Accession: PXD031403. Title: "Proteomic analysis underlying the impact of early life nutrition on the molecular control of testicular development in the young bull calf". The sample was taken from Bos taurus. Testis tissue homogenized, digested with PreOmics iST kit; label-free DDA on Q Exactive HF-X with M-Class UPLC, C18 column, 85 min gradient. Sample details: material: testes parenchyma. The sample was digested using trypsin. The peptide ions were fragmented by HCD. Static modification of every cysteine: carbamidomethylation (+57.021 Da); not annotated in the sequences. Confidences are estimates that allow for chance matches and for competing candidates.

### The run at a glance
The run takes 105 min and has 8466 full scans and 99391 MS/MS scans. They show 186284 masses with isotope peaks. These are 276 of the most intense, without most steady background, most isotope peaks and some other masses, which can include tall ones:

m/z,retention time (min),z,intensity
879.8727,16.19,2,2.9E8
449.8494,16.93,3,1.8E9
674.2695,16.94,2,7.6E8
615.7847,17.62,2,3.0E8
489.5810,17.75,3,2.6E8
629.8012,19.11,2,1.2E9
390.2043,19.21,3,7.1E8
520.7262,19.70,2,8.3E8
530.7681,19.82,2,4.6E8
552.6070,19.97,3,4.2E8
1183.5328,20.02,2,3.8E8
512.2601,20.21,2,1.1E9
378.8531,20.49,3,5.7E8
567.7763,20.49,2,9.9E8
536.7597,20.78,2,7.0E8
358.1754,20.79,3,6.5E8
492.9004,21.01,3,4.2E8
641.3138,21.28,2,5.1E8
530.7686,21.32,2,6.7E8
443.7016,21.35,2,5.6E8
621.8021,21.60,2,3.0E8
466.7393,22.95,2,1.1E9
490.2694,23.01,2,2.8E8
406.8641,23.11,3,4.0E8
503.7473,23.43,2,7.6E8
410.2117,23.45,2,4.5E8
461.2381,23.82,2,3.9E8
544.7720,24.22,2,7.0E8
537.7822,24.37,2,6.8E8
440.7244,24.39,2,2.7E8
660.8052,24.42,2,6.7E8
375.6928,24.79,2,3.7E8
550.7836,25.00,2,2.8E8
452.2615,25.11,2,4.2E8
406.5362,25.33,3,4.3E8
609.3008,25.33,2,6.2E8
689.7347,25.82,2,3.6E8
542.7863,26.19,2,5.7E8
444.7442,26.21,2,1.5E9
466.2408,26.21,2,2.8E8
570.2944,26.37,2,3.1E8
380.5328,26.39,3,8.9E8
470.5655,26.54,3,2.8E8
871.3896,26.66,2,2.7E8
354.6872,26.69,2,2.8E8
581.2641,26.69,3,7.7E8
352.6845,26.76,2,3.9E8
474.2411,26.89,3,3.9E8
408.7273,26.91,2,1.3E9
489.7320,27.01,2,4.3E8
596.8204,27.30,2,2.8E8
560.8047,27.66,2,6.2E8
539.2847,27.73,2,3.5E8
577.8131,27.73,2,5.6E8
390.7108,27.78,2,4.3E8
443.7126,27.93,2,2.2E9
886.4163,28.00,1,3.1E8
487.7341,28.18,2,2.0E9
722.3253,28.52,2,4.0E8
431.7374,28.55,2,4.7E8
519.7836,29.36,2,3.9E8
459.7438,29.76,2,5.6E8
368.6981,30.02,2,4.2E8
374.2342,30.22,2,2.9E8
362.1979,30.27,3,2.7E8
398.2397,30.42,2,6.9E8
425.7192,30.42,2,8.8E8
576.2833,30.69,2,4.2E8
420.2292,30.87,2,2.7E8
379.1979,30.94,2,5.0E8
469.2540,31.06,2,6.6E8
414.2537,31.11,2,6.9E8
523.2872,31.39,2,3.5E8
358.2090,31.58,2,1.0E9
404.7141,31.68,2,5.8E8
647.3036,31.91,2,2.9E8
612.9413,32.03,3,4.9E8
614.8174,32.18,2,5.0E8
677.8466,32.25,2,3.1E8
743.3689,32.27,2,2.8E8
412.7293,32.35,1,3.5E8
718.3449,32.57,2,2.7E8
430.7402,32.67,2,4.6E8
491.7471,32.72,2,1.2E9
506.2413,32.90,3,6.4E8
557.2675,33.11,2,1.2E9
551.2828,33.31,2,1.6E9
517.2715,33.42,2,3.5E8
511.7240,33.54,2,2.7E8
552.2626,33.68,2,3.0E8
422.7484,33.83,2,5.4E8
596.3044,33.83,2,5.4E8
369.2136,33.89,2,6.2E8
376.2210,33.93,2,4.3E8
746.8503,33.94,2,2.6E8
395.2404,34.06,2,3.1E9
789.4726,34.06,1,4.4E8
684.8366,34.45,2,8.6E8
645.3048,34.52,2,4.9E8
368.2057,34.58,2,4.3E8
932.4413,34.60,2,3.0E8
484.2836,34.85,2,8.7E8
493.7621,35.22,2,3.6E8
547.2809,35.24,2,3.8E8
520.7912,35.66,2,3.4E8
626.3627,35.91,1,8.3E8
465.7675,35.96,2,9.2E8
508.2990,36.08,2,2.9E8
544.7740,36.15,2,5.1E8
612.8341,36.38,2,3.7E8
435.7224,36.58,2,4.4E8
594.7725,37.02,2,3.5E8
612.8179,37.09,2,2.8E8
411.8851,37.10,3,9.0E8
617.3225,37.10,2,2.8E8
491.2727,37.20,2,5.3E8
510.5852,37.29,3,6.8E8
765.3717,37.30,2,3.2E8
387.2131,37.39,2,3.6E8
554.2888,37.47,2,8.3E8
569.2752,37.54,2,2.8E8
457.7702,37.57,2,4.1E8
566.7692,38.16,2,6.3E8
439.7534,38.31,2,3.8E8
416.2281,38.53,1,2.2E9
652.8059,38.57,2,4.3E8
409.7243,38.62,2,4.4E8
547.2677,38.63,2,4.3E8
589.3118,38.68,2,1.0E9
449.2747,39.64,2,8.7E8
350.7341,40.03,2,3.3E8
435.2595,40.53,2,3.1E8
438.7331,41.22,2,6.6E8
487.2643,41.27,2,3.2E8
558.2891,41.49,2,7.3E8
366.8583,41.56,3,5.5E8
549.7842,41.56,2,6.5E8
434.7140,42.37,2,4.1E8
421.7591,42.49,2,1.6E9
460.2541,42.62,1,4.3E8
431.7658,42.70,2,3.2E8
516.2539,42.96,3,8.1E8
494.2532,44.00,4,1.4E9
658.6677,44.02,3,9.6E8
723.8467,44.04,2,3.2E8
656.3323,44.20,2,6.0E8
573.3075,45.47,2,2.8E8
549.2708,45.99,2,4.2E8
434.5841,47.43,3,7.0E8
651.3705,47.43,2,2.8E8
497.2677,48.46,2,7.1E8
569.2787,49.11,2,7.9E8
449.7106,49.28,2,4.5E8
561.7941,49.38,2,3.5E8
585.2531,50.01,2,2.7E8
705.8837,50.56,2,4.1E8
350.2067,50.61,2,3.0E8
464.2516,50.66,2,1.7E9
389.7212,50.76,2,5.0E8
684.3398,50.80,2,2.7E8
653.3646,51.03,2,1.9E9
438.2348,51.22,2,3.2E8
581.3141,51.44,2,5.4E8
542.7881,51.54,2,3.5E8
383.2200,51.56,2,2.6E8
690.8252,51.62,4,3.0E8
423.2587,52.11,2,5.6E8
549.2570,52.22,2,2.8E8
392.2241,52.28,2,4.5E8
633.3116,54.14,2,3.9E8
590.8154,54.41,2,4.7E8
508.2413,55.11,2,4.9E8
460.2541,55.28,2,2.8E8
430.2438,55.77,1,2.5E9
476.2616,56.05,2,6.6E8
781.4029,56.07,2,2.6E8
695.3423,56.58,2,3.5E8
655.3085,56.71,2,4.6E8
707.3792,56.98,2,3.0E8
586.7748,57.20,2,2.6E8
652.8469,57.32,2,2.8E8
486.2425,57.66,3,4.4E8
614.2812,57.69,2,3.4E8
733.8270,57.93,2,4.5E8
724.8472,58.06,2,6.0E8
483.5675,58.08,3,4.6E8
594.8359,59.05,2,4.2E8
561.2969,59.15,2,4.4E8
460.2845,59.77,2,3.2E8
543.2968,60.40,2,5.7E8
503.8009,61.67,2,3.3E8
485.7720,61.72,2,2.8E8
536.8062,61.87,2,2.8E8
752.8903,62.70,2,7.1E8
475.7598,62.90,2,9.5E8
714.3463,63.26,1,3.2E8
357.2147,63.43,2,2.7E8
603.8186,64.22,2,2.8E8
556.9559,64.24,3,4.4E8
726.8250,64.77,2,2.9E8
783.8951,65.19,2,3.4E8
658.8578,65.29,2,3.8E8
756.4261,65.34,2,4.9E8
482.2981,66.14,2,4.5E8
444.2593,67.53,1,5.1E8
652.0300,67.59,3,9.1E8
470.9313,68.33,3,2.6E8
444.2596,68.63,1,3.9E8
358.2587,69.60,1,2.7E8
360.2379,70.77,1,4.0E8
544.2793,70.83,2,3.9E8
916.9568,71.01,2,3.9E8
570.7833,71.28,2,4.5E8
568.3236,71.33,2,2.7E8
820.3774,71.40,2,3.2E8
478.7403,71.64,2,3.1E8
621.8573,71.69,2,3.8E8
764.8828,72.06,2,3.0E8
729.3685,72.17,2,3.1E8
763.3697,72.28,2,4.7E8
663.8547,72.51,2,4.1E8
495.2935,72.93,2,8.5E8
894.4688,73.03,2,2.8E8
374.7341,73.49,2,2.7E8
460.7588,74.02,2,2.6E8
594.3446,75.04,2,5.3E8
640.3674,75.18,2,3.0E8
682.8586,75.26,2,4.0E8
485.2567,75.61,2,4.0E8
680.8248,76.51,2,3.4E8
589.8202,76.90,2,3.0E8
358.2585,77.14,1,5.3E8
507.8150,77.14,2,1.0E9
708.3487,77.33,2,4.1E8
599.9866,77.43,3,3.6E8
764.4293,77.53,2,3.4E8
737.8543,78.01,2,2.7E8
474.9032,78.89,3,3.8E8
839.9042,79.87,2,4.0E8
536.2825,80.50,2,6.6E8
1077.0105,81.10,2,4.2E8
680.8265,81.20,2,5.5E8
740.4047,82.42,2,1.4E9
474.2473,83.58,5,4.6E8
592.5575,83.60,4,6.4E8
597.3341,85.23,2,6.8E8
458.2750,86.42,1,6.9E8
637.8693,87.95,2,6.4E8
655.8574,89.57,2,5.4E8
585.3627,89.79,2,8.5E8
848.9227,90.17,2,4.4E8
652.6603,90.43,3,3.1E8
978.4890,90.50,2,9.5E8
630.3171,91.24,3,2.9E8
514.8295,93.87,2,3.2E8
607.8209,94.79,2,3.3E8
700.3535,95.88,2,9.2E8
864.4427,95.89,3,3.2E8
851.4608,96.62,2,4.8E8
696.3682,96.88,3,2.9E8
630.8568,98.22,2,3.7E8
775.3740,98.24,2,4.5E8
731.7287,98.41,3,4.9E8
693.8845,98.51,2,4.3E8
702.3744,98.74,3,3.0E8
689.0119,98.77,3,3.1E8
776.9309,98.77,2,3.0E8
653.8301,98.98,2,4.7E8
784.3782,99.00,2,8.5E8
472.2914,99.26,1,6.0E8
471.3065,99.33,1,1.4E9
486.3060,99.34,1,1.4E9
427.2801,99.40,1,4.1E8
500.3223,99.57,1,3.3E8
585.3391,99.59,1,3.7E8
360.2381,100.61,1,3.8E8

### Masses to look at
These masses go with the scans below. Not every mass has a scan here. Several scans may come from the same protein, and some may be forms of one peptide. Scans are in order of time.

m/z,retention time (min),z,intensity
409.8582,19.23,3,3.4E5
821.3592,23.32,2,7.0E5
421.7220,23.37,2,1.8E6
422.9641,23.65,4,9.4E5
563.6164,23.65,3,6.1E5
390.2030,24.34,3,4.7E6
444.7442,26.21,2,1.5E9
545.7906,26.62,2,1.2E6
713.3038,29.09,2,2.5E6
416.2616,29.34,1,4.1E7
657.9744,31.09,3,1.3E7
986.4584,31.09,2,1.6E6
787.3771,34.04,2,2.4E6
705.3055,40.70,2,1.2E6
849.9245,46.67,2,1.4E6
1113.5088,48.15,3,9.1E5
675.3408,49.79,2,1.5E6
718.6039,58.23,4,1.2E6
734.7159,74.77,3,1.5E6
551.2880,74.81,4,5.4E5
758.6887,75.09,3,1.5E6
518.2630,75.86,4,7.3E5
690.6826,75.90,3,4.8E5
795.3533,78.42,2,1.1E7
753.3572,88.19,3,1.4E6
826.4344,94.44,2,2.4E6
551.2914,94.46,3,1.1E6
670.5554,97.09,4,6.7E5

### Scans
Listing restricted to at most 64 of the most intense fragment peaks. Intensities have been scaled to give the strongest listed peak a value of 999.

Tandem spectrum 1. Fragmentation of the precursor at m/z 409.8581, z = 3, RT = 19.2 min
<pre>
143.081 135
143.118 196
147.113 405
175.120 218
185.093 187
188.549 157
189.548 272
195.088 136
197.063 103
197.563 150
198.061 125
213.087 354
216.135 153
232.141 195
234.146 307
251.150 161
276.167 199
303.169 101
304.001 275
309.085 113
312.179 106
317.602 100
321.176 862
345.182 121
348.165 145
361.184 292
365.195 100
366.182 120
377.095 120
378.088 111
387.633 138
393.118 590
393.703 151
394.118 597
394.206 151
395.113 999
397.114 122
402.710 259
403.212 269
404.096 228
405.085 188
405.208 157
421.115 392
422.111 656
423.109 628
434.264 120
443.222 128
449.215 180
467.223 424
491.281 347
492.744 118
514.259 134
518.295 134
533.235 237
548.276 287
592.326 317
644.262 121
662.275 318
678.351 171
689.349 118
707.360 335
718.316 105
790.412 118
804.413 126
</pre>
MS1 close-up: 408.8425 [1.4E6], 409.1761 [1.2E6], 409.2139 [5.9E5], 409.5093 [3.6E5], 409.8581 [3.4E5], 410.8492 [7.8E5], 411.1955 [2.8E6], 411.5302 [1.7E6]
Marked peaks: 175.12 y(1)+, 232.14 y(2)+, 361.18 y(3)+, 533.24 y(5)+, 662.28 y(6)+, 251.15 b(2)+, 366.18 b(3)+, 467.22 b(4)+, 348.17 b(6)++, 644.26 y(6)-H2O+, 449.22 b(4)-H2O+, 548.28 b(5)-H2O+
Peptide call: HIDTVEGDEGR
Chance of being right: 99%

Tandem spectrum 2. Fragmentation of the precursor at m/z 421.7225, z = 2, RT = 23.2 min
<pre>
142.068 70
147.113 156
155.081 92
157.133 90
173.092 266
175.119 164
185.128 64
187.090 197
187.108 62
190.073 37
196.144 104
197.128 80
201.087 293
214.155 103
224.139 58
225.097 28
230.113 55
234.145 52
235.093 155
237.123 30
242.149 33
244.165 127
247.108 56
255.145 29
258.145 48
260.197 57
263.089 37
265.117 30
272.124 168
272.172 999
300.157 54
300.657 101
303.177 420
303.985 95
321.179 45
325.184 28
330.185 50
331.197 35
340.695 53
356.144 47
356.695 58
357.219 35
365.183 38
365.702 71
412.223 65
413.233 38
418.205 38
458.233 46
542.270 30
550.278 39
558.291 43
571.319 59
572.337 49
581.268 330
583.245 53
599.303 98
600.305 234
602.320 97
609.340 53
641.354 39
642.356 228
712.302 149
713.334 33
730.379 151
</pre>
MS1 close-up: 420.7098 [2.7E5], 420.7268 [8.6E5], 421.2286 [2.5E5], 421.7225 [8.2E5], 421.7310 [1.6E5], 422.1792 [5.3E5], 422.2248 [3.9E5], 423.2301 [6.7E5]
Marked peaks: 175.12 y(1)+, 272.17 y(2)+, 458.23 y(4)+, 571.32 y(5)+, 642.36 y(6)+, 201.09 b(2)+, 272.12 b(3)+, 255.15 y(2)-NH3+, 173.09 a(2)+, 300.16 LAD internal
Peptide call: AEALADPR
Chance of being right: 98%

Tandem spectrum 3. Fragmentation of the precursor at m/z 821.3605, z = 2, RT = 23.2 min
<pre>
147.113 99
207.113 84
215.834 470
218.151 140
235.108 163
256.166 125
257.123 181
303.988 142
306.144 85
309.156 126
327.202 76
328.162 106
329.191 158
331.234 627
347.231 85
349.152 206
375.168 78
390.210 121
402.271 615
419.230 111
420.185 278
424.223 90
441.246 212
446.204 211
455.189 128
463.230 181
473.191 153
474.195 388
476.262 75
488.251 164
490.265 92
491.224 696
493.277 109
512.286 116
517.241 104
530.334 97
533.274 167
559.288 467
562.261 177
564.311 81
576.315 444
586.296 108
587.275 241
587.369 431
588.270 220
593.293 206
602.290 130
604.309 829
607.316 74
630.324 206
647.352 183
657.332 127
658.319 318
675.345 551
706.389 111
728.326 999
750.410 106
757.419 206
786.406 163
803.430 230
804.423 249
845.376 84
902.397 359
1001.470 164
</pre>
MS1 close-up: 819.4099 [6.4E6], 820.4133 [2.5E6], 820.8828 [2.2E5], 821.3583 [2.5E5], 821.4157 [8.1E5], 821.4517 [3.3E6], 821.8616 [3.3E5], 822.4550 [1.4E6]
Marked peaks: 390.21 y(4)+, 602.29 y(6)+, 845.38 y(9)+, 902.40 y(10)+, 1001.47 y(11)+, 728.33 y(16)++
Peptide call: GEPGANDVGGGEPDGGTR
Chance of being right: 90%

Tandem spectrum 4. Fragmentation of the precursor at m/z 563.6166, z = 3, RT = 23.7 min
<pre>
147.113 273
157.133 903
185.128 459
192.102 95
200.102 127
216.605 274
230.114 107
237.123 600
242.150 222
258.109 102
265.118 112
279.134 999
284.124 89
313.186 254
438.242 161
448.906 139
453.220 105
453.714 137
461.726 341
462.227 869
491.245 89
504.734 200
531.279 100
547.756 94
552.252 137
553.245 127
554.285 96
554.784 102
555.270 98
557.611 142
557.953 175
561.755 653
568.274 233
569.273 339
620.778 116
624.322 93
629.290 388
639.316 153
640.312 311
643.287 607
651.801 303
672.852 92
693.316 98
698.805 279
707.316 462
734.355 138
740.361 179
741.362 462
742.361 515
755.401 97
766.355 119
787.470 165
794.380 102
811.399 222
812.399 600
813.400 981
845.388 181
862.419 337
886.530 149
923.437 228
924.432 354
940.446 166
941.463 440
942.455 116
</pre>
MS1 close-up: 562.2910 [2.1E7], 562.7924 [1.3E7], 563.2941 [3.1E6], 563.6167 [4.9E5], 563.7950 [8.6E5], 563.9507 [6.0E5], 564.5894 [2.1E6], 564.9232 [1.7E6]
Marked peaks: 147.11 y(1)+, 438.24 y(4)+, 531.28 y(11)++, 624.32 y(13)++, 672.85 y(14)++, 448.91 y(14)+++, 258.11 b(2)+, 555.27 b(11)++, 230.11 a(2)+, 557.61 prec-H2O+++
Peptide call: QESPSVSVTGHAAPGHK
Chance of being right: 90%
Apparently also in the isolation window: ALQATAGNSYK/2 at m/z 562.29, with 185.13 b(2)+, 313.19 b(3)+, 568.27 y(5)+, 740.36 y(7)+, 811.40 y(8)+

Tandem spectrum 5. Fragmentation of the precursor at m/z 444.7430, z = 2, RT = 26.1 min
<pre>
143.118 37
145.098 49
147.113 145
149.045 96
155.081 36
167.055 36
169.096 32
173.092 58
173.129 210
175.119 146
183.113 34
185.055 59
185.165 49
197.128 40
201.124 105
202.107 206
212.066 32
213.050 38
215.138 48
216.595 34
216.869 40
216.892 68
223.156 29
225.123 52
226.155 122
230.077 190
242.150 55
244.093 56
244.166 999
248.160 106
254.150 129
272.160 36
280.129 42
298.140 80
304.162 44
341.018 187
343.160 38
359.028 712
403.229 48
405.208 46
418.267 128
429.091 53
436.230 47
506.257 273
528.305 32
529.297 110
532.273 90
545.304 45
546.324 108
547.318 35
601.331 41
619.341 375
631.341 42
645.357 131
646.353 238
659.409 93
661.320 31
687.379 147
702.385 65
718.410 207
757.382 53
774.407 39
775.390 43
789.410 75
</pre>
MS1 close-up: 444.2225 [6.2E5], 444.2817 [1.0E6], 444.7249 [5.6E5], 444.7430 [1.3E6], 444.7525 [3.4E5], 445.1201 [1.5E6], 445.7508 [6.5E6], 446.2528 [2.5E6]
Marked peaks: 175.12 y(1)+, 403.23 y(3)+, 532.27 y(4)+, 631.34 y(5)+, 702.39 y(6)+, 789.41 y(7)+, 169.10 b(2)-H2O+, 436.23 prec-NH3++
Peptide call: VSAVEEVR
Chance of being right: 80%
Not ruled out: SVGIEVER, 10%
The evidence is split between these peptides.
Apparently also in the isolation window: DNIQGITK/2 at m/z 444.74, with 147.11 y(1)+, 230.08 b(2)+, 248.16 y(2)+, 343.16 b(3)+, 418.27 y(4)+, 546.32 y(5)+, 659.41 y(6)+

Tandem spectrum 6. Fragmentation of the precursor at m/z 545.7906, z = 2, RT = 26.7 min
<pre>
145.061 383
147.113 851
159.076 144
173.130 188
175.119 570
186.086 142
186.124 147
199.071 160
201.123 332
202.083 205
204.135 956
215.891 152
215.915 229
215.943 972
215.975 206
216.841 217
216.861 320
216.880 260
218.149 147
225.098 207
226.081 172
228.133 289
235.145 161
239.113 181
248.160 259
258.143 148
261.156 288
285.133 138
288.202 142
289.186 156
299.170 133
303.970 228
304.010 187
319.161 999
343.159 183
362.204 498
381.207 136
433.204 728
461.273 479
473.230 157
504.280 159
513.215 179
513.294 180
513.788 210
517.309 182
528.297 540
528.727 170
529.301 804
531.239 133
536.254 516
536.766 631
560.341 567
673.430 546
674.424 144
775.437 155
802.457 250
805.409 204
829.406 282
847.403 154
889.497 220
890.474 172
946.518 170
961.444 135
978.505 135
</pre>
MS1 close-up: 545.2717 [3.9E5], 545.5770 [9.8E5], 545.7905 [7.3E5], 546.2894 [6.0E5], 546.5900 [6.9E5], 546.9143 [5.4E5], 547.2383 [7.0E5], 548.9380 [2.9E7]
Marked peaks: 147.11 y(1)+, 261.16 y(2)+, 362.20 y(3)+, 461.27 y(4)+, 560.34 y(5)+, 673.43 y(6)+, 802.46 y(7)+, 889.50 y(8)+, 946.52 y(9)+, 145.06 b(2)+, 202.08 b(3)+, 531.24 b(6)+
Peptide call: SGGSEIVVTNK
Chance of being right: 99%

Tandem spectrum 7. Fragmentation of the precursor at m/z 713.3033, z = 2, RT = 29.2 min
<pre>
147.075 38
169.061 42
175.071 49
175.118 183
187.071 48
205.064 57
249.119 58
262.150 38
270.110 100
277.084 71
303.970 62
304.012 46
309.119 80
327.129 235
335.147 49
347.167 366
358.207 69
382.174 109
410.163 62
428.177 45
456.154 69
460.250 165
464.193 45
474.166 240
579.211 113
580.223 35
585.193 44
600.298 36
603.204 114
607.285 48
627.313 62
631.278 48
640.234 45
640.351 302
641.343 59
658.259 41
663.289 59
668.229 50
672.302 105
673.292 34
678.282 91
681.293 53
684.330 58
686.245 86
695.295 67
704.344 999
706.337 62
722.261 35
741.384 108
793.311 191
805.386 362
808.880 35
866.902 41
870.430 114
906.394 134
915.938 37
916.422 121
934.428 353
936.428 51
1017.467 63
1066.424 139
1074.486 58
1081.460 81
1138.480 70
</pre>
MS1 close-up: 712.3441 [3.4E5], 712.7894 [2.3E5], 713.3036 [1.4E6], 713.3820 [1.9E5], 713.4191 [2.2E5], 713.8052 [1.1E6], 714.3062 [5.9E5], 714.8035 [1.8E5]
Marked peaks: 175.12 y(1)+, 347.17 y(3)+, 460.25 y(4)+, 607.29 y(5)+, 704.34 y(6)+, 805.39 y(7)+, 934.43 y(8)+, 1081.46 y(9)+, 1138.48 y(10)+, 187.07 b(2)+, 722.26 b(7)+, 741.38 y(7)-CH4SO+, 870.43 y(8)-CH4SO+, 916.42 y(8)-H2O+, 1017.47 y(9)-CH4SO+, 1074.49 y(10)-CH4SO+, 169.06 b(2)-H2O+, 270.11 b(3)-H2O+, 327.13 b(4)-H2O+, 428.18 b(5)-CH4SO+, 474.17 b(5)-H2O+, 603.20 b(6)-H2O+, 205.06 GM(ox) internal, 277.08 M(ox)E internal
Peptide call: EGTGM(ox)ETPM(ox)IGDR
Chance of being right: 99%

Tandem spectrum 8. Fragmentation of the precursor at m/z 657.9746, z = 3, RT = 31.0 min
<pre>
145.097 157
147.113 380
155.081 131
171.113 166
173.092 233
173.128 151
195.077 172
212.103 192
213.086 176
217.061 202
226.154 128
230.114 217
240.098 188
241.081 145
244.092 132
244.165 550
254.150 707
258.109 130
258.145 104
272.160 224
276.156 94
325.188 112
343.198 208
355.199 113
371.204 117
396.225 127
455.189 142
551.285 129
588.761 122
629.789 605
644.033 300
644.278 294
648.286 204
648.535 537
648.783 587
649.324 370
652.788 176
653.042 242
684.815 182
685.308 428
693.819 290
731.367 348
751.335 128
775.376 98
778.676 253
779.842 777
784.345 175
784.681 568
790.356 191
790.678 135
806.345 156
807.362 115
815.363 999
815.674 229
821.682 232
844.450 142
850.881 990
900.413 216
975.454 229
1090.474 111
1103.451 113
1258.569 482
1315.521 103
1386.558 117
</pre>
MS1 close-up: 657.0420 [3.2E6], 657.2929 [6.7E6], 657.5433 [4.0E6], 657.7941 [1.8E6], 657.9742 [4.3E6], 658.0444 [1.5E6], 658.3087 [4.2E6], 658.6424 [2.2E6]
Marked peaks: 147.11 y(1)+, 244.17 y(2)+, 775.38 y(6)+, 975.45 y(8)+, 1090.47 y(9)+, 1258.57 y(11)+, 629.79 y(11)++, 693.82 y(12)++, 751.34 y(13)++, 779.84 y(14)++, 815.36 y(15)++, 850.88 y(16)++, 900.41 y(17)++, 173.09 b(2)+, 272.16 b(3)+, 343.20 b(4)+, 226.15 y(2)-H2O+, 355.20 y(3)-H2O+, 684.82 y(12)-H2O++, 685.31 y(12)-NH3++, 155.08 b(2)-H2O+, 254.15 b(3)-H2O+, 325.19 b(4)-H2O+, 396.23 b(5)-H2O+, 145.10 a(2)+, 171.11 VA internal, 244.09 DQ internal, 258.11 ADA internal
Peptide call: ATVAAGDQPADAEMRDEPK
Chance of being right: 99%

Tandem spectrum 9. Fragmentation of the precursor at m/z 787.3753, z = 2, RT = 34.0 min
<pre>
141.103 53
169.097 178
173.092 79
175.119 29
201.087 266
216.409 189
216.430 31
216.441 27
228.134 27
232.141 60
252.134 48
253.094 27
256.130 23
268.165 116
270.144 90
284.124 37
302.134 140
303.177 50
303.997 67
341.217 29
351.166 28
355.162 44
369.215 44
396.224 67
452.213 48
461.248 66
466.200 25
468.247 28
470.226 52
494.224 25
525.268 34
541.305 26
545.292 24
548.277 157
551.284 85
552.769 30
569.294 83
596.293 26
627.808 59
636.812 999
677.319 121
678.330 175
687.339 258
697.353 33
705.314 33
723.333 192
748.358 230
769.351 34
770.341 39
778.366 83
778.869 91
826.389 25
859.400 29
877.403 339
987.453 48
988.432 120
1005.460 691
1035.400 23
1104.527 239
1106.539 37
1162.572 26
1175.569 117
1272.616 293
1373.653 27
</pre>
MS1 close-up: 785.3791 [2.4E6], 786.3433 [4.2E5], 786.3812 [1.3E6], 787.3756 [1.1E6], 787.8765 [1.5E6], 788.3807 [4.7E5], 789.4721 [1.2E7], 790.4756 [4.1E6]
Marked peaks: 175.12 y(1)+, 232.14 y(2)+, 303.18 y(3)+, 461.25 y(5)+, 548.28 y(6)+, 677.32 y(7)+, 748.36 y(8)+, 877.40 y(9)+, 1005.46 y(10)+, 1104.53 y(11)+, 552.77 y(11)++, 1175.57 y(12)+, 1272.62 y(13)+, 636.81 y(13)++, 1373.65 y(14)+, 687.34 y(14)++, 201.09 b(2)+, 302.13 b(3)+, 470.23 b(5)+, 569.29 b(6)+, 697.35 b(7)+, 826.39 b(8)+, 859.40 y(9)-H2O+, 987.45 y(10)-H2O+, 988.43 y(10)-NH3+, 494.22 y(10)-H2O++, 627.81 y(13)-H2O++, 678.33 y(14)-H2O++, 284.12 b(3)-H2O+, 452.21 b(5)-H2O+, 551.28 b(6)-H2O+, 173.09 a(2)+, 778.37 prec-H2O++, 778.87 prec-NH3++, 141.10 PA-CO internal, 169.10 PA internal, 228.13 VQ internal, 252.13 TPA-H2O internal, 268.17 PAV internal, 270.14 TPA internal, 369.22 TPAV internal, 396.22 PAVQ internal, 525.27 PAVQE internal
Peptide call: AETPAVQEAESSAAGR
Chance of being right: 99%

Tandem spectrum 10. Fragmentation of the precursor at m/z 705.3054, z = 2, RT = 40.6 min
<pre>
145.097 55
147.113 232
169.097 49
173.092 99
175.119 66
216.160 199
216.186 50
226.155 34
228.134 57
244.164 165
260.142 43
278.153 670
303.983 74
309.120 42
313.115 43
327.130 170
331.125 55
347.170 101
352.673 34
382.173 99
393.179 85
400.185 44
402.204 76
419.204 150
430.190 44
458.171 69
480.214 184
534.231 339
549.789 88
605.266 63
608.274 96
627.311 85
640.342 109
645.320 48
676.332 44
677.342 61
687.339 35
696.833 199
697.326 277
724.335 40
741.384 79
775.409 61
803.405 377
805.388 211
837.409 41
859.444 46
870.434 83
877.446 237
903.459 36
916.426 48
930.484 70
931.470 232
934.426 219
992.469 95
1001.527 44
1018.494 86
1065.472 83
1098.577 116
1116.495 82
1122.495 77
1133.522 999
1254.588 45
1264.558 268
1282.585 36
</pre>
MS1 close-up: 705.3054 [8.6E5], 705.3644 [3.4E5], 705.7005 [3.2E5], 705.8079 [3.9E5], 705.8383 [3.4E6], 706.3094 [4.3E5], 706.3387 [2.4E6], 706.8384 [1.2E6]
Against scan 7, this peptide measures about 16.00 Da lighter. Shared peaks include that scan's y(1)+, y(3)+, y(7)+ and y(8)+. Moved by the same mass: that scan's y(9)+ to 1065.47, y(10)+ to 1122.50.
Marked peaks: 175.12 y(1)+, 347.17 y(3)+, 352.67 y(6)++, 805.39 y(7)+, 934.43 y(8)+, 1065.47 y(9)+, 1122.50 y(10)+, 640.34 y(6)-CH4SO+, 870.43 y(8)-CH4SO+, 916.43 y(8)-H2O+, 327.13 b(4)-H2O+, 458.17 b(5)-H2O+
Peptide call: EGTGMETPM(ox)IGDR
Chance of being right: 90%

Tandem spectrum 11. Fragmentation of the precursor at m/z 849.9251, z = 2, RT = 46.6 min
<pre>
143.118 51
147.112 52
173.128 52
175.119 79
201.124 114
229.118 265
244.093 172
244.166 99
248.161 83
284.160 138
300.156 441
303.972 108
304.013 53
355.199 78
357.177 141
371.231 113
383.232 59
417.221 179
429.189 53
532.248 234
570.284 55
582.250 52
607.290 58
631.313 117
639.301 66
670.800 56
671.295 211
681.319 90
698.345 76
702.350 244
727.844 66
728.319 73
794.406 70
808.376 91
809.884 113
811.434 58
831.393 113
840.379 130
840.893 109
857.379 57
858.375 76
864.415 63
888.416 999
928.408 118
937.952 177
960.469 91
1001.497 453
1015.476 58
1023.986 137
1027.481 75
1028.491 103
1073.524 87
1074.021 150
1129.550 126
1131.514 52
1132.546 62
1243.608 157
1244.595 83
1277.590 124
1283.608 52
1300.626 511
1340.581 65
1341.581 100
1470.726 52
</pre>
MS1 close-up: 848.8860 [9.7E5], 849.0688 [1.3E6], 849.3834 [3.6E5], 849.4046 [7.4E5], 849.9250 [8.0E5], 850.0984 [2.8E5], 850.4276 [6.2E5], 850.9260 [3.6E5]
Marked peaks: 175.12 y(1)+, 417.22 y(3)+, 532.25 y(4)+, 631.31 y(5)+, 702.35 y(6)+, 831.39 y(7)+, 888.42 y(8)+, 1001.50 y(9)+, 1129.55 y(10)+, 1243.61 y(11)+, 1300.63 y(12)+, 1470.73 y(14)+, 229.12 b(2)+, 300.16 b(3)+, 570.28 b(6)+, 698.35 b(7)+, 811.43 b(8)+, 1283.61 y(12)-NH3+, 681.32 b(7)-NH3+, 794.41 b(8)-NH3+, 201.12 a(2)+, 357.18 EAVG internal
Peptide call: VEAVGNQIGEAVDNQR
Chance of being right: 99%

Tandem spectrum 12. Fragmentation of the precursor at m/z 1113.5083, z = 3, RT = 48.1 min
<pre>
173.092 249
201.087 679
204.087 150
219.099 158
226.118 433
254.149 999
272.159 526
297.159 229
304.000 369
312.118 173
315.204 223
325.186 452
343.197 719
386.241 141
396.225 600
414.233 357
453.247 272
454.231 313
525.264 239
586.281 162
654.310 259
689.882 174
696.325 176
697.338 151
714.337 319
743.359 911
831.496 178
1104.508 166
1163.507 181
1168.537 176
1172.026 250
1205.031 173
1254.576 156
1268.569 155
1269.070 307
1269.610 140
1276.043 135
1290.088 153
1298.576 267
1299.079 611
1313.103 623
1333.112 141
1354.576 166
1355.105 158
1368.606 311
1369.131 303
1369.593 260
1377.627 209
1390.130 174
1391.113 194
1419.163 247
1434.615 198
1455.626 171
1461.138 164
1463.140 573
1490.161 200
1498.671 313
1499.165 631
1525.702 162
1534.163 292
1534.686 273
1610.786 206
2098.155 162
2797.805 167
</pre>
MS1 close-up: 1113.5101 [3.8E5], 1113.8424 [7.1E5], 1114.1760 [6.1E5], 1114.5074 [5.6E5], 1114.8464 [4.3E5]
Relative to scan 8, this peptide measures about 1366.60 Da heavier. Shared peaks include scan 8's b(2)+, b(3)+ and b(4)+. Shifted by that mass, divided by the ion's charge: scan 8's y(2)+ to 1610.79 (y(16)+ here), y(11)++ to 1313.10 (y(25)++ here), y(13)++ to 1434.62 (y(27)++ here), y(14)++ to 1463.14 (y(28)++ here), y(15)++ to 1498.67 (y(29)++ here).
Marked peaks: 219.10 y(2)+, 743.36 y(7)+, 1610.79 y(16)+, 1313.10 y(25)++, 1434.62 y(27)++, 1463.14 y(28)++, 1498.67 y(29)++, 1534.16 y(30)++, 173.09 b(2)+, 272.16 b(3)+, 343.20 b(4)+, 414.23 b(5)+, 586.28 b(7)+, 714.34 b(8)+, 1298.58 b(26)++, 201.09 y(2)-H2O+, 1368.61 y(14)-NH3+, 1490.16 y(29)-NH3++, 254.15 b(3)-H2O+, 325.19 b(4)-H2O+, 396.23 b(5)-H2O+, 453.25 b(6)-H2O+, 696.33 b(8)-H2O+, 1168.54 b(23)-H2O++, 1290.09 b(26)-NH3++, 315.20 a(4)+, 386.24 a(5)+, 226.12 QP internal, 454.23 PQVE internal, 525.26 PQVEA internal, 654.31 PQVEAE internal, 1299.08 b(26)++ 13C, 1499.17 y(29)++ 13C
Peptide call: ATVAAGDQPADAEMRDEPKN(deam)DVAGGQPQVEAEA
Chance of being right: 60%
Not ruled out: ATVAAGDQPADAEMRDEPKNDVAGGQ(deam)PQVEAEA, 20%
The site of the modification is ambiguous.

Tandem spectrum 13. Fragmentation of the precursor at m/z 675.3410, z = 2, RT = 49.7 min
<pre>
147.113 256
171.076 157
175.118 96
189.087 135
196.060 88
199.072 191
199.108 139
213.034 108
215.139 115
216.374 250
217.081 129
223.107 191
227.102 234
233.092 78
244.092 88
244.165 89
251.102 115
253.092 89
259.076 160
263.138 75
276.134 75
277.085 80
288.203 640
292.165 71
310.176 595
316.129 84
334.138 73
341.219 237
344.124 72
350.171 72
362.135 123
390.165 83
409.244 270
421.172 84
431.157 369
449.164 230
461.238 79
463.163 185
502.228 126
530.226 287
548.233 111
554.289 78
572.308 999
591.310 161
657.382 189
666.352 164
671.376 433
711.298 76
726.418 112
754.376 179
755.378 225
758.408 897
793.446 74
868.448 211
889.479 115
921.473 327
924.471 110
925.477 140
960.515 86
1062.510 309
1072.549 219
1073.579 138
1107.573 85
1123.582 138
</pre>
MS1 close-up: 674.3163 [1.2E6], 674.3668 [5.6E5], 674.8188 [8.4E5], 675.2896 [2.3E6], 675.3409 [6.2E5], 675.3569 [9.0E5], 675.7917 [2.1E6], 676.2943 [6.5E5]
Marked peaks: 147.11 y(1)+, 244.17 y(2)+, 341.22 y(3)+, 726.42 y(8)+, 889.48 y(9)+, 960.52 y(10)+, 1123.58 y(11)+, 227.10 b(2)+, 390.17 b(3)+, 199.11 a(2)+
Peptide call: PEYAYGLAGSPPK
Chance of being right: 90%

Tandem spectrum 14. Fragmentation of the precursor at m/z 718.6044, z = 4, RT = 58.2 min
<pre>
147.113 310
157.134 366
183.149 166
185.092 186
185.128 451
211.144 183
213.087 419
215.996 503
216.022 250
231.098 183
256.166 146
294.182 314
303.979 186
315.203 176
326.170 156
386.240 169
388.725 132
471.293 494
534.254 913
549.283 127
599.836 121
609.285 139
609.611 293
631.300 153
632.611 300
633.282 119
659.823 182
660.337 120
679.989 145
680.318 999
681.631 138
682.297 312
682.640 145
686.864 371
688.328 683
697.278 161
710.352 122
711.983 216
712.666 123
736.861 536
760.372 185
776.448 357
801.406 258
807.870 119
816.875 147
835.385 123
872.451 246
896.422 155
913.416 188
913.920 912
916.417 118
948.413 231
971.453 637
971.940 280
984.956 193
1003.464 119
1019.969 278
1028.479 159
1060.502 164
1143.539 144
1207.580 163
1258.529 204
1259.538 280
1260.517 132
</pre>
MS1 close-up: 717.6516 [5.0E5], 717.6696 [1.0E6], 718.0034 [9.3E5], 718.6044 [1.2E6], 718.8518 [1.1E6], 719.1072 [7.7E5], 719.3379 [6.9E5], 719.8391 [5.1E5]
Marked peaks: 147.11 y(1)+, 471.29 y(4)+, 776.45 y(7)+, 388.73 y(7)++, 659.82 y(12)++, 688.33 y(13)++, 736.86 y(14)++, 816.88 y(15)++, 185.13 b(2)+, 256.17 b(3)+, 807.87 y(15)-H2O++, 157.13 a(2)+
Peptide call: LAAAEQYHQILCPGPSQDDPAHPLNK picked at isotope +1
Chance of being right: 90%

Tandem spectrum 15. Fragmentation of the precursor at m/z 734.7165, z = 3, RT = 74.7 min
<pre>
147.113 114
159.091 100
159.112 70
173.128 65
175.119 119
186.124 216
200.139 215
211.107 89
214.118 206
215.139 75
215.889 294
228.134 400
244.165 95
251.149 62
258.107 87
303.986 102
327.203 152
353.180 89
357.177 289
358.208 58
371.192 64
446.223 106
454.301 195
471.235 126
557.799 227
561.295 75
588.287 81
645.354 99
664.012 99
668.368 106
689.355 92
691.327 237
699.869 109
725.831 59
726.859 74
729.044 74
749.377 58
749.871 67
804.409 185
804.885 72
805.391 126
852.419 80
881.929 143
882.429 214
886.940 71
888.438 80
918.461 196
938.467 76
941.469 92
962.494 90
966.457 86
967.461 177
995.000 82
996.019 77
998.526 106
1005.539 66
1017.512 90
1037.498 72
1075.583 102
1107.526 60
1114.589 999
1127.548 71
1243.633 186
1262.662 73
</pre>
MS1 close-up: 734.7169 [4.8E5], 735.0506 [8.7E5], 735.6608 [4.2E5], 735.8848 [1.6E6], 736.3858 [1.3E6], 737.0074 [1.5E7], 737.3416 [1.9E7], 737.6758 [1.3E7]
Marked peaks: 147.11 y(1)+, 446.22 y(4)+, 691.33 y(7)+, 804.41 y(8)+, 941.47 y(9)+, 471.24 y(9)++, 1127.55 y(10)+, 749.38 y(14)++, 881.93 y(16)++, 938.47 y(17)++, 995.00 y(18)++, 214.12 b(2)+, 327.20 b(3)+, 962.49 b(9)+, 1075.58 b(10)+, 699.87 b(12)++, 804.89 y(15)-NH3++, 186.12 a(2)+, 729.04 prec-NH3+++, 258.11 AGE internal, 371.19 AGEI internal, 159.09 W immonium, 805.39 y(15)-NH3++ 13C, 882.43 y(16)++ 13C
Peptide call: NVLLHQAGEIWHISASPSDK
Chance of being right: 99%

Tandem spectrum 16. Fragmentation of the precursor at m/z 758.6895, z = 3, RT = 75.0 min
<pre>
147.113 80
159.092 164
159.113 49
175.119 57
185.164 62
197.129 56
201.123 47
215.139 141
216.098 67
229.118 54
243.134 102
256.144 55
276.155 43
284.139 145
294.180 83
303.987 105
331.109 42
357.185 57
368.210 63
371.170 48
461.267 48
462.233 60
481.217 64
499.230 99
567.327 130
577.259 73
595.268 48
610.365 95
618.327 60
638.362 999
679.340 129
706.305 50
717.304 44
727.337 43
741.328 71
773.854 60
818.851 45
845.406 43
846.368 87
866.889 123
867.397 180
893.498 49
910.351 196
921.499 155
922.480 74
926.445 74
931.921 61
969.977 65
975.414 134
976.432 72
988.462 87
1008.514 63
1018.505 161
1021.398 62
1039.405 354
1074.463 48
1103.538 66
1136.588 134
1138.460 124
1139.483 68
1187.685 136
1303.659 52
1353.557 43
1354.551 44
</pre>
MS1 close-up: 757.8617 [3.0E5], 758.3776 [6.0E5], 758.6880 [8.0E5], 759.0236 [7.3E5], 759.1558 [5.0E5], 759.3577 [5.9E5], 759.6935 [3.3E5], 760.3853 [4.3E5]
Marked peaks: 147.11 y(1)+, 276.16 y(2)+, 462.23 y(3)+, 577.26 y(4)+, 706.31 y(5)+, 910.35 y(7)+, 1039.41 y(8)+, 1138.46 y(9)+, 1353.56 y(11)+, 818.85 y(13)++, 357.19 b(3)+, 567.33 b(5)+, 638.36 b(6)+, 368.21 b(7)++, 921.50 b(8)+, 1008.51 b(9)+, 1136.59 b(10)+, 618.33 b(11)++, 1021.40 y(8)-H2O+, 610.37 a(6)+, 893.50 a(8)+, 201.12 VE-CO internal, 216.10 SQ internal, 229.12 VE internal, 256.14 PW-CO internal, 284.14 PW internal, 371.17 PWS internal, 499.23 PWSQ internal, 727.34 PWSQVE internal, 159.09 W immonium, 1354.55 y(11)+ 13C
Peptide call: RAEPLAPWSQVEGM(ox)EDWEK
Chance of being right: 99%

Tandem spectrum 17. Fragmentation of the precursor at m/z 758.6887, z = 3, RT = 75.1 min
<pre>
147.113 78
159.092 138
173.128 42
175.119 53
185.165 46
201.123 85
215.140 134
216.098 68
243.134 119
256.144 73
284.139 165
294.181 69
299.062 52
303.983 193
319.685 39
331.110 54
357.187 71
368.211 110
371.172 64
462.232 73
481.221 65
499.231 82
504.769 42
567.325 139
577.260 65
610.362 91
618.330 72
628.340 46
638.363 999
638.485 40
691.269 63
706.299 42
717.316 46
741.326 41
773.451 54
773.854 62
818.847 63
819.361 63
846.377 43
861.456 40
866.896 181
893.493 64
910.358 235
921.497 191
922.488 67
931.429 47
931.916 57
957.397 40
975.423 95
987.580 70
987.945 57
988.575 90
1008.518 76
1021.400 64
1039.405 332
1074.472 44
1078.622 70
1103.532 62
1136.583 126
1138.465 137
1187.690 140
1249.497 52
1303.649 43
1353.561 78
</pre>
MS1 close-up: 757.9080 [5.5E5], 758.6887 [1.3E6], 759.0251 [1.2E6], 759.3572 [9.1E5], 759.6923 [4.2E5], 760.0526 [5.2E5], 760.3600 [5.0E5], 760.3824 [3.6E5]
The same precursor as scan 16 and at about the same time. The peaks in common include scan 16's y(3)+, y(4)+, y(5)+, y(7)+, y(8)+, y(9)+, y(11)+ and y(13)++.
Marked peaks: 147.11 y(1)+, 462.23 y(3)+, 577.26 y(4)+, 706.30 y(5)+, 910.36 y(7)+, 1039.41 y(8)+, 1138.47 y(9)+, 1353.56 y(11)+, 818.85 y(13)++, 357.19 b(3)+, 567.33 b(5)+, 638.36 b(6)+, 319.69 b(6)++, 368.21 b(7)++, 921.50 b(8)+, 1008.52 b(9)+, 504.77 b(9)++, 1136.58 b(10)+, 618.33 b(11)++, 1021.40 y(8)-H2O+, 1074.47 y(9)-CH4SO+, 1249.50 y(10)-NH3+, 610.36 a(6)+, 893.49 a(8)+, 216.10 SQ internal, 256.14 PW-CO internal, 284.14 PW internal, 371.17 PWS internal, 499.23 PWSQ internal, 159.09 W immonium
Peptide call: RAEPLAPWSQVEGM(ox)EDWEK
Chance of being right: 99%

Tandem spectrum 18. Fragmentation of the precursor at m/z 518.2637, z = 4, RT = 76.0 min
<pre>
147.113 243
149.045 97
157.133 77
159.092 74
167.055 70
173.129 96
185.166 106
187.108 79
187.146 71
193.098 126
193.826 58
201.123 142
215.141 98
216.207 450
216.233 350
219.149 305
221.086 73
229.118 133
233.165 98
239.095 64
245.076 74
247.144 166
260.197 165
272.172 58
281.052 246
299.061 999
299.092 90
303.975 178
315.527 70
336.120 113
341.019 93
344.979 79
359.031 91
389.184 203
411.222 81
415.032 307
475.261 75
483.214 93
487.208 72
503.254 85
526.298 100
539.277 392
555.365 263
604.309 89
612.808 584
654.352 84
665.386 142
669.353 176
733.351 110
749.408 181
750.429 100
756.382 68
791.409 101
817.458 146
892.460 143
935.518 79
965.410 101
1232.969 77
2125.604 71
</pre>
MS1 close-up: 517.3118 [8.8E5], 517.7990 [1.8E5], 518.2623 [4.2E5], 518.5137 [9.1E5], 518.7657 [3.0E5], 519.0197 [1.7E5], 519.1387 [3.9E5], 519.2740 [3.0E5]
Marked peaks: 147.11 y(1)+, 260.20 y(2)+, 526.30 y(4)+, 654.35 y(5)+, 791.41 y(6)+, 892.46 y(7)+, 539.28 y(9)++, 612.81 y(10)++, 669.35 y(11)++, 247.14 b(2)+, 475.26 b(4)+, 604.31 b(5)+, 733.35 b(6)+, 219.15 a(2)+
Peptide call: FVIDEELFGQTHQHELK
Chance of being right: 99%

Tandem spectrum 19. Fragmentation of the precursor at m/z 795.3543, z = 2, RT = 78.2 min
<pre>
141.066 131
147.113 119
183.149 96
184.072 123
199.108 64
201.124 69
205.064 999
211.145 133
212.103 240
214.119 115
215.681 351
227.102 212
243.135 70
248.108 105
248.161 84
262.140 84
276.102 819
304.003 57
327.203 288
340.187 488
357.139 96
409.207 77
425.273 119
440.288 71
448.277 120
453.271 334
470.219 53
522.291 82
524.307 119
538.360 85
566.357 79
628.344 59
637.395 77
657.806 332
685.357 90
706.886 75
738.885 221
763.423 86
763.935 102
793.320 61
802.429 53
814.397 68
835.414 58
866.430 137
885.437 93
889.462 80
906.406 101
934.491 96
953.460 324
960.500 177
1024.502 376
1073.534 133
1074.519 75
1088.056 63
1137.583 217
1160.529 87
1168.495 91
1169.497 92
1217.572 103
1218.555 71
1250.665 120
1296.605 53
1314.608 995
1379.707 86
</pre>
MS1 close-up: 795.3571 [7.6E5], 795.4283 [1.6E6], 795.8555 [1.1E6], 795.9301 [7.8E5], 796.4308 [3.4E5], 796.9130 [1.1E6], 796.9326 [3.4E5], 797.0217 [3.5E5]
Marked peaks: 147.11 y(1)+, 262.14 y(2)+, 409.21 y(3)+, 522.29 y(4)+, 685.36 y(5)+, 814.40 y(6)+, 885.44 y(7)+, 1160.53 y(10)+, 1314.61 y(12)+, 657.81 y(12)++, 205.06 b(2)+, 276.10 b(3)+, 1296.61 y(12)-H2O+, 141.07 b(2)-CH4SO+, 212.10 b(3)-CH4SO+, 248.11 a(3)+
Peptide call: M(ox)GAPGSGMAEYLFDK
Chance of being right: 99%
Apparently also in the isolation window: IPELLASGM(ox)VDSLTK/2 at m/z 795.43, with 211.15 b(2)+, 248.16 y(2)+, 340.19 b(3)+, 448.28 y(4)+, 453.27 b(4)+, 566.36 b(5)+, 637.40 b(6)+, 866.43 y(8)+, 953.46 y(9)+, 1024.50 y(10)+, 1137.58 y(11)+, 1250.67 y(12)+, 1379.71 y(13)+

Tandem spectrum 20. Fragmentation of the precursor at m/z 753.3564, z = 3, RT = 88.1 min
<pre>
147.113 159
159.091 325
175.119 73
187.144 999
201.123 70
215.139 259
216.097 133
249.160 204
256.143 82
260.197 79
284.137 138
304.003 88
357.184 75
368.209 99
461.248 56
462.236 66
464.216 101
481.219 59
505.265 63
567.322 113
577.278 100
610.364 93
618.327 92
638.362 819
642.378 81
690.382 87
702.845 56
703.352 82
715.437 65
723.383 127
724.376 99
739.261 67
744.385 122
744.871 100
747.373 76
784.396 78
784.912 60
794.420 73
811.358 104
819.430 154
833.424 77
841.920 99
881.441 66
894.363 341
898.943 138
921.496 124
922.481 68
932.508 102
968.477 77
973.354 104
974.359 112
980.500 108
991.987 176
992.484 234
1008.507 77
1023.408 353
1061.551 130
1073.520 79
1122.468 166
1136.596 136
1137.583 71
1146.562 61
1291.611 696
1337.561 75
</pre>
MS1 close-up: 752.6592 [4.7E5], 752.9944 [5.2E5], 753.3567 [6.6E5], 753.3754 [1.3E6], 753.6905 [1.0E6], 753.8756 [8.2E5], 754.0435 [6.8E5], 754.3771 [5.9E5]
Relative to scan 17, this peptide measures about 16.00 Da lighter. Recurring here: that scan's b(6)+, b(7)++, b(8)+, b(9)+, b(10)+, b(11)++, y(1)+ and y(3)+. Shifted by that mass: scan 17's y(7)+ to 894.36, y(8)+ to 1023.41, y(9)+ to 1122.47, y(11)+ to 1337.56.
Marked peaks: 147.11 y(1)+, 462.24 y(3)+, 894.36 y(7)+, 1023.41 y(8)+, 1122.47 y(9)+, 1337.56 y(11)+, 357.18 b(3)+, 567.32 b(5)+, 638.36 b(6)+, 368.21 b(7)++, 921.50 b(8)+, 461.25 b(8)++, 1008.51 b(9)+, 1136.60 b(10)+, 618.33 b(11)++, 702.85 b(13)-NH3++, 610.36 a(6)+, 159.09 W immonium, 703.35 b(13)-NH3++ 13C
Peptide call: RAEPLAPWSQVEGMEDWEK
Chance of being right: 99%

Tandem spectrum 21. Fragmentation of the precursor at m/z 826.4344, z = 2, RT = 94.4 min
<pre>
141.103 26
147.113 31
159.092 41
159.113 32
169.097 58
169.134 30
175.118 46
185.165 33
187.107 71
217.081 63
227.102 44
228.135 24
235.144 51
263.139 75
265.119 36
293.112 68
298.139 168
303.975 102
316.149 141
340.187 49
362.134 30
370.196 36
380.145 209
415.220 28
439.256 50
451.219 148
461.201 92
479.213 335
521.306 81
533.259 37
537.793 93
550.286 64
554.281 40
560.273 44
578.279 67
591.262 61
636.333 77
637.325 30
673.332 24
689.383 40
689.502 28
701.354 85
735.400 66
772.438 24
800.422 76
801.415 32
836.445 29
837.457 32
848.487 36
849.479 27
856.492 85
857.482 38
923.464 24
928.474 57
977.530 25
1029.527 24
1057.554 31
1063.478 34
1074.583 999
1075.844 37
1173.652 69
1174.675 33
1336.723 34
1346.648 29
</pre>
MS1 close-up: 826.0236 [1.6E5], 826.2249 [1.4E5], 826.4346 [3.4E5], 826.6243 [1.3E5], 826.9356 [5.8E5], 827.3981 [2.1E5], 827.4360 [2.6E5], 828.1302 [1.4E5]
Marked peaks: 147.11 y(1)+, 521.31 y(4)+, 636.33 y(5)+, 735.40 y(6)+, 848.49 y(7)+, 977.53 y(8)+, 1074.58 y(9)+, 537.79 y(9)++, 1173.65 y(10)+, 1336.72 y(11)+, 187.11 b(2)+, 316.15 b(3)+, 479.21 b(4)+, 578.28 b(5)+, 1057.55 y(9)-NH3+, 169.10 b(2)-H2O+, 298.14 b(3)-H2O+, 461.20 b(4)-H2O+, 560.27 b(5)-H2O+, 159.11 a(2)+, 451.22 a(4)+, 550.29 a(5)+, 217.08 SE internal, 227.10 PE internal, 228.14 VQ internal, 235.14 YV-CO internal, 263.14 YV internal, 265.12 EY-CO internal, 293.11 EY internal, 340.19 PEI internal, 362.13 SEY-H2O internal, 380.15 SEY internal, 439.26 VPEI internal, 554.28 PEIVD internal, 701.35 PEIVDF internal
Peptide call: VSEYVPEIVDFVQK
Chance of being right: 99%

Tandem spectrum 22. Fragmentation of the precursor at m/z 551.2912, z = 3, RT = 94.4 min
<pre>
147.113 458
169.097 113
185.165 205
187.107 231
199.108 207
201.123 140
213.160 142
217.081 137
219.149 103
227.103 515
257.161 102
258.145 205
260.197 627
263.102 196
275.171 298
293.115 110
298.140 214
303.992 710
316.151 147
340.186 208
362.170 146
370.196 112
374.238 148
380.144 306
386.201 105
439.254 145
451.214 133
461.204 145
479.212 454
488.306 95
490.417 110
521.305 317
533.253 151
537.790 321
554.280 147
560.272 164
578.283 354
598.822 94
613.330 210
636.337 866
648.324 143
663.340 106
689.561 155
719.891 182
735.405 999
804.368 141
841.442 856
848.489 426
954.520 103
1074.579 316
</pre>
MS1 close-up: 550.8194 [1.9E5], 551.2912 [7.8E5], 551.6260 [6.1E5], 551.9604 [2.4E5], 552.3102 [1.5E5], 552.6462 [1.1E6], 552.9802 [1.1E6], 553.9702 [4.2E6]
Same neutral mass as scan 21, in a different charge state and at about the same time. Recurring here: that scan's b(5)+, y(1)+, y(4)+, y(5)+, y(6)+, y(7)+, y(9)+ and y(9)++.
Marked peaks: 147.11 y(1)+, 275.17 y(2)+, 374.24 y(3)+, 521.31 y(4)+, 636.34 y(5)+, 735.41 y(6)+, 848.49 y(7)+, 1074.58 y(9)+, 537.79 y(9)++, 187.11 b(2)+, 316.15 b(3)+, 479.21 b(4)+, 578.28 b(5)+, 804.37 b(7)+, 257.16 y(2)-H2O+, 258.15 y(2)-NH3+, 169.10 b(2)-H2O+, 298.14 b(3)-H2O+, 461.20 b(4)-H2O+, 560.27 b(5)-H2O+, 451.21 a(4)+, 185.17 IV-CO internal, 199.11 PE-CO internal, 213.16 IV internal, 217.08 SE internal, 227.10 PE internal, 263.10 DF internal, 293.12 EY internal, 340.19 PEI internal, 362.17 VDF internal, 380.14 SEY internal, 439.25 VPEI internal, 554.28 PEIVD internal
Peptide call: VSEYVPEIVDFVQK
Chance of being right: 99%

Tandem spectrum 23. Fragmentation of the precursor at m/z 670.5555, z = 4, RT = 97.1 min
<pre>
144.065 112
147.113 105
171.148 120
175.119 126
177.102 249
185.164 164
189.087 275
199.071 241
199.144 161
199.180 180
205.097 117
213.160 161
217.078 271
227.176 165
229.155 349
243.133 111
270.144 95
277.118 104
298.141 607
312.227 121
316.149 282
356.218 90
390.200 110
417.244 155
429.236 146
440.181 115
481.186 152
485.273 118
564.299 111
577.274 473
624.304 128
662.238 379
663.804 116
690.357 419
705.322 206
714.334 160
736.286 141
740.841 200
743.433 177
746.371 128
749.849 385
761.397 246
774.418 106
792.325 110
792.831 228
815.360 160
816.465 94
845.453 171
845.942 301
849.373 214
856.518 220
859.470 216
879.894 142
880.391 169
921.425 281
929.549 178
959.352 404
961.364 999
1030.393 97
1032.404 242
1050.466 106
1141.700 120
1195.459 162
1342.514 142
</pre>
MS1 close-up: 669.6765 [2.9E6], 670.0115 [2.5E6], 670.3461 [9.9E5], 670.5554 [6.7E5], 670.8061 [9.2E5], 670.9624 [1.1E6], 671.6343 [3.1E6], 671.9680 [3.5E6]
Marked peaks: 175.12 y(1)+, 417.24 y(3)+, 577.27 y(4)+, 690.36 y(5)+, 761.40 y(6)+, 921.43 y(7)+, 1050.47 y(8)+, 663.80 b(11)++, 714.33 b(12)++, 749.85 b(13)++, 815.36 b(14)++, 879.89 b(15)++, 298.14 b(5)-NH3++, 705.32 b(12)-H2O++, 740.84 b(13)-H2O++, 880.39 b(15)++ 13C
Peptide call: KPDRDDWENGLTAMECALCLER
Chance of being right: 90%

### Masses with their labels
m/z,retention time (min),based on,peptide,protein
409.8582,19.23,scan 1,HIDTVEGDEGR,HK2
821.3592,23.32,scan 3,GEPGANDVGGGEPDGGTR,LARP1
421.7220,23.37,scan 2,AEALADPR,CCDC8
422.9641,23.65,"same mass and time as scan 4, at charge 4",QESPSVSVTGHAAPGHK,AZGP1
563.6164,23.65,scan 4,QESPSVSVTGHAAPGHK,AZGP1
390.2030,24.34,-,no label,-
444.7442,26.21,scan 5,VSAVEEVR (uncertain),"GGA2, if the peptide is right"
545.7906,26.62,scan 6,SGGSEIVVTNK,NEDD4
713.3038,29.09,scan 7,EGTGM(ox)ETPM(ox)IGDR,a variant or close relative of FKBP4
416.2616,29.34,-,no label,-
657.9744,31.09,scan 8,ATVAAGDQPADAEMRDEPK,FKBP4
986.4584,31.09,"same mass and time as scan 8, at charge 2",ATVAAGDQPADAEMRDEPK,FKBP4
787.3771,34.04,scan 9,AETPAVQEAESSAAGR,CCDC8
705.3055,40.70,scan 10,EGTGMETPM(ox)IGDR,a variant or close relative of FKBP4
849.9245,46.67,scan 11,VEAVGNQIGEAVDNQR,CCDC8
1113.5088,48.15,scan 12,ATVAAGDQPADAEMRDEPKN(deam)DVAGGQPQVEAEA (uncertain),"FKBP4, if the peptide is right"
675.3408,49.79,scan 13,PEYAYGLAGSPPK,FKBP4
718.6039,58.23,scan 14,LAAAEQYHQILCPGPSQDDPAHPLNK picked at isotope +1,SMYD5
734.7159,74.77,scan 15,NVLLHQAGEIWHISASPSDK,EIPR1
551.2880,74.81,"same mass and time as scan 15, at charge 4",NVLLHQAGEIWHISASPSDK,EIPR1
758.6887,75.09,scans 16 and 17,RAEPLAPWSQVEGM(ox)EDWEK,AZGP1
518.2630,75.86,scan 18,FVIDEELFGQTHQHELK,NEDD4
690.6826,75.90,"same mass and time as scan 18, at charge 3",FVIDEELFGQTHQHELK,NEDD4
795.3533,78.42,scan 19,M(ox)GAPGSGMAEYLFDK,FTH1
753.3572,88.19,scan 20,RAEPLAPWSQVEGMEDWEK,AZGP1
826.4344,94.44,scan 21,VSEYVPEIVDFVQK,CARS1
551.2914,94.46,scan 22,VSEYVPEIVDFVQK,CARS1
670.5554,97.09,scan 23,KPDRDDWENGLTAMECALCLER,FTH1

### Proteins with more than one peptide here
- Scans 2, 9 and 11: 3 peptides of Coiled-coil domain containing 8 (CCDC8, Q5BIM6). These scans cover residues 323-338, 379-386 and 426-441 of its 518 residues.
- Scans 4, 16, 17 and 20: 2 peptides of Zinc-alpha-2-glycoprotein (AZGP1, Q3ZCH5). These scans cover residues 64-82 and 201-217 of its 299 residues.
- Scans 6 and 18: 2 peptides of E3 ubiquitin-protein ligase (NEDD4, A0A3Q1MXM6). These scans cover residues 701-728 of its 901 residues.
- Scans 7, 8, 10 and 13: 3 peptides of Peptidyl-prolyl cis-trans isomerase FKBP4 (FKBP4, Q9TRY0) or of its close relatives. Scan 12 may belong here too.
- Scans 19 and 23: 2 peptides of Ferritin heavy chain (FTH1, O46414). These scans cover residues 88-109 and 159-173 of its 181 residues.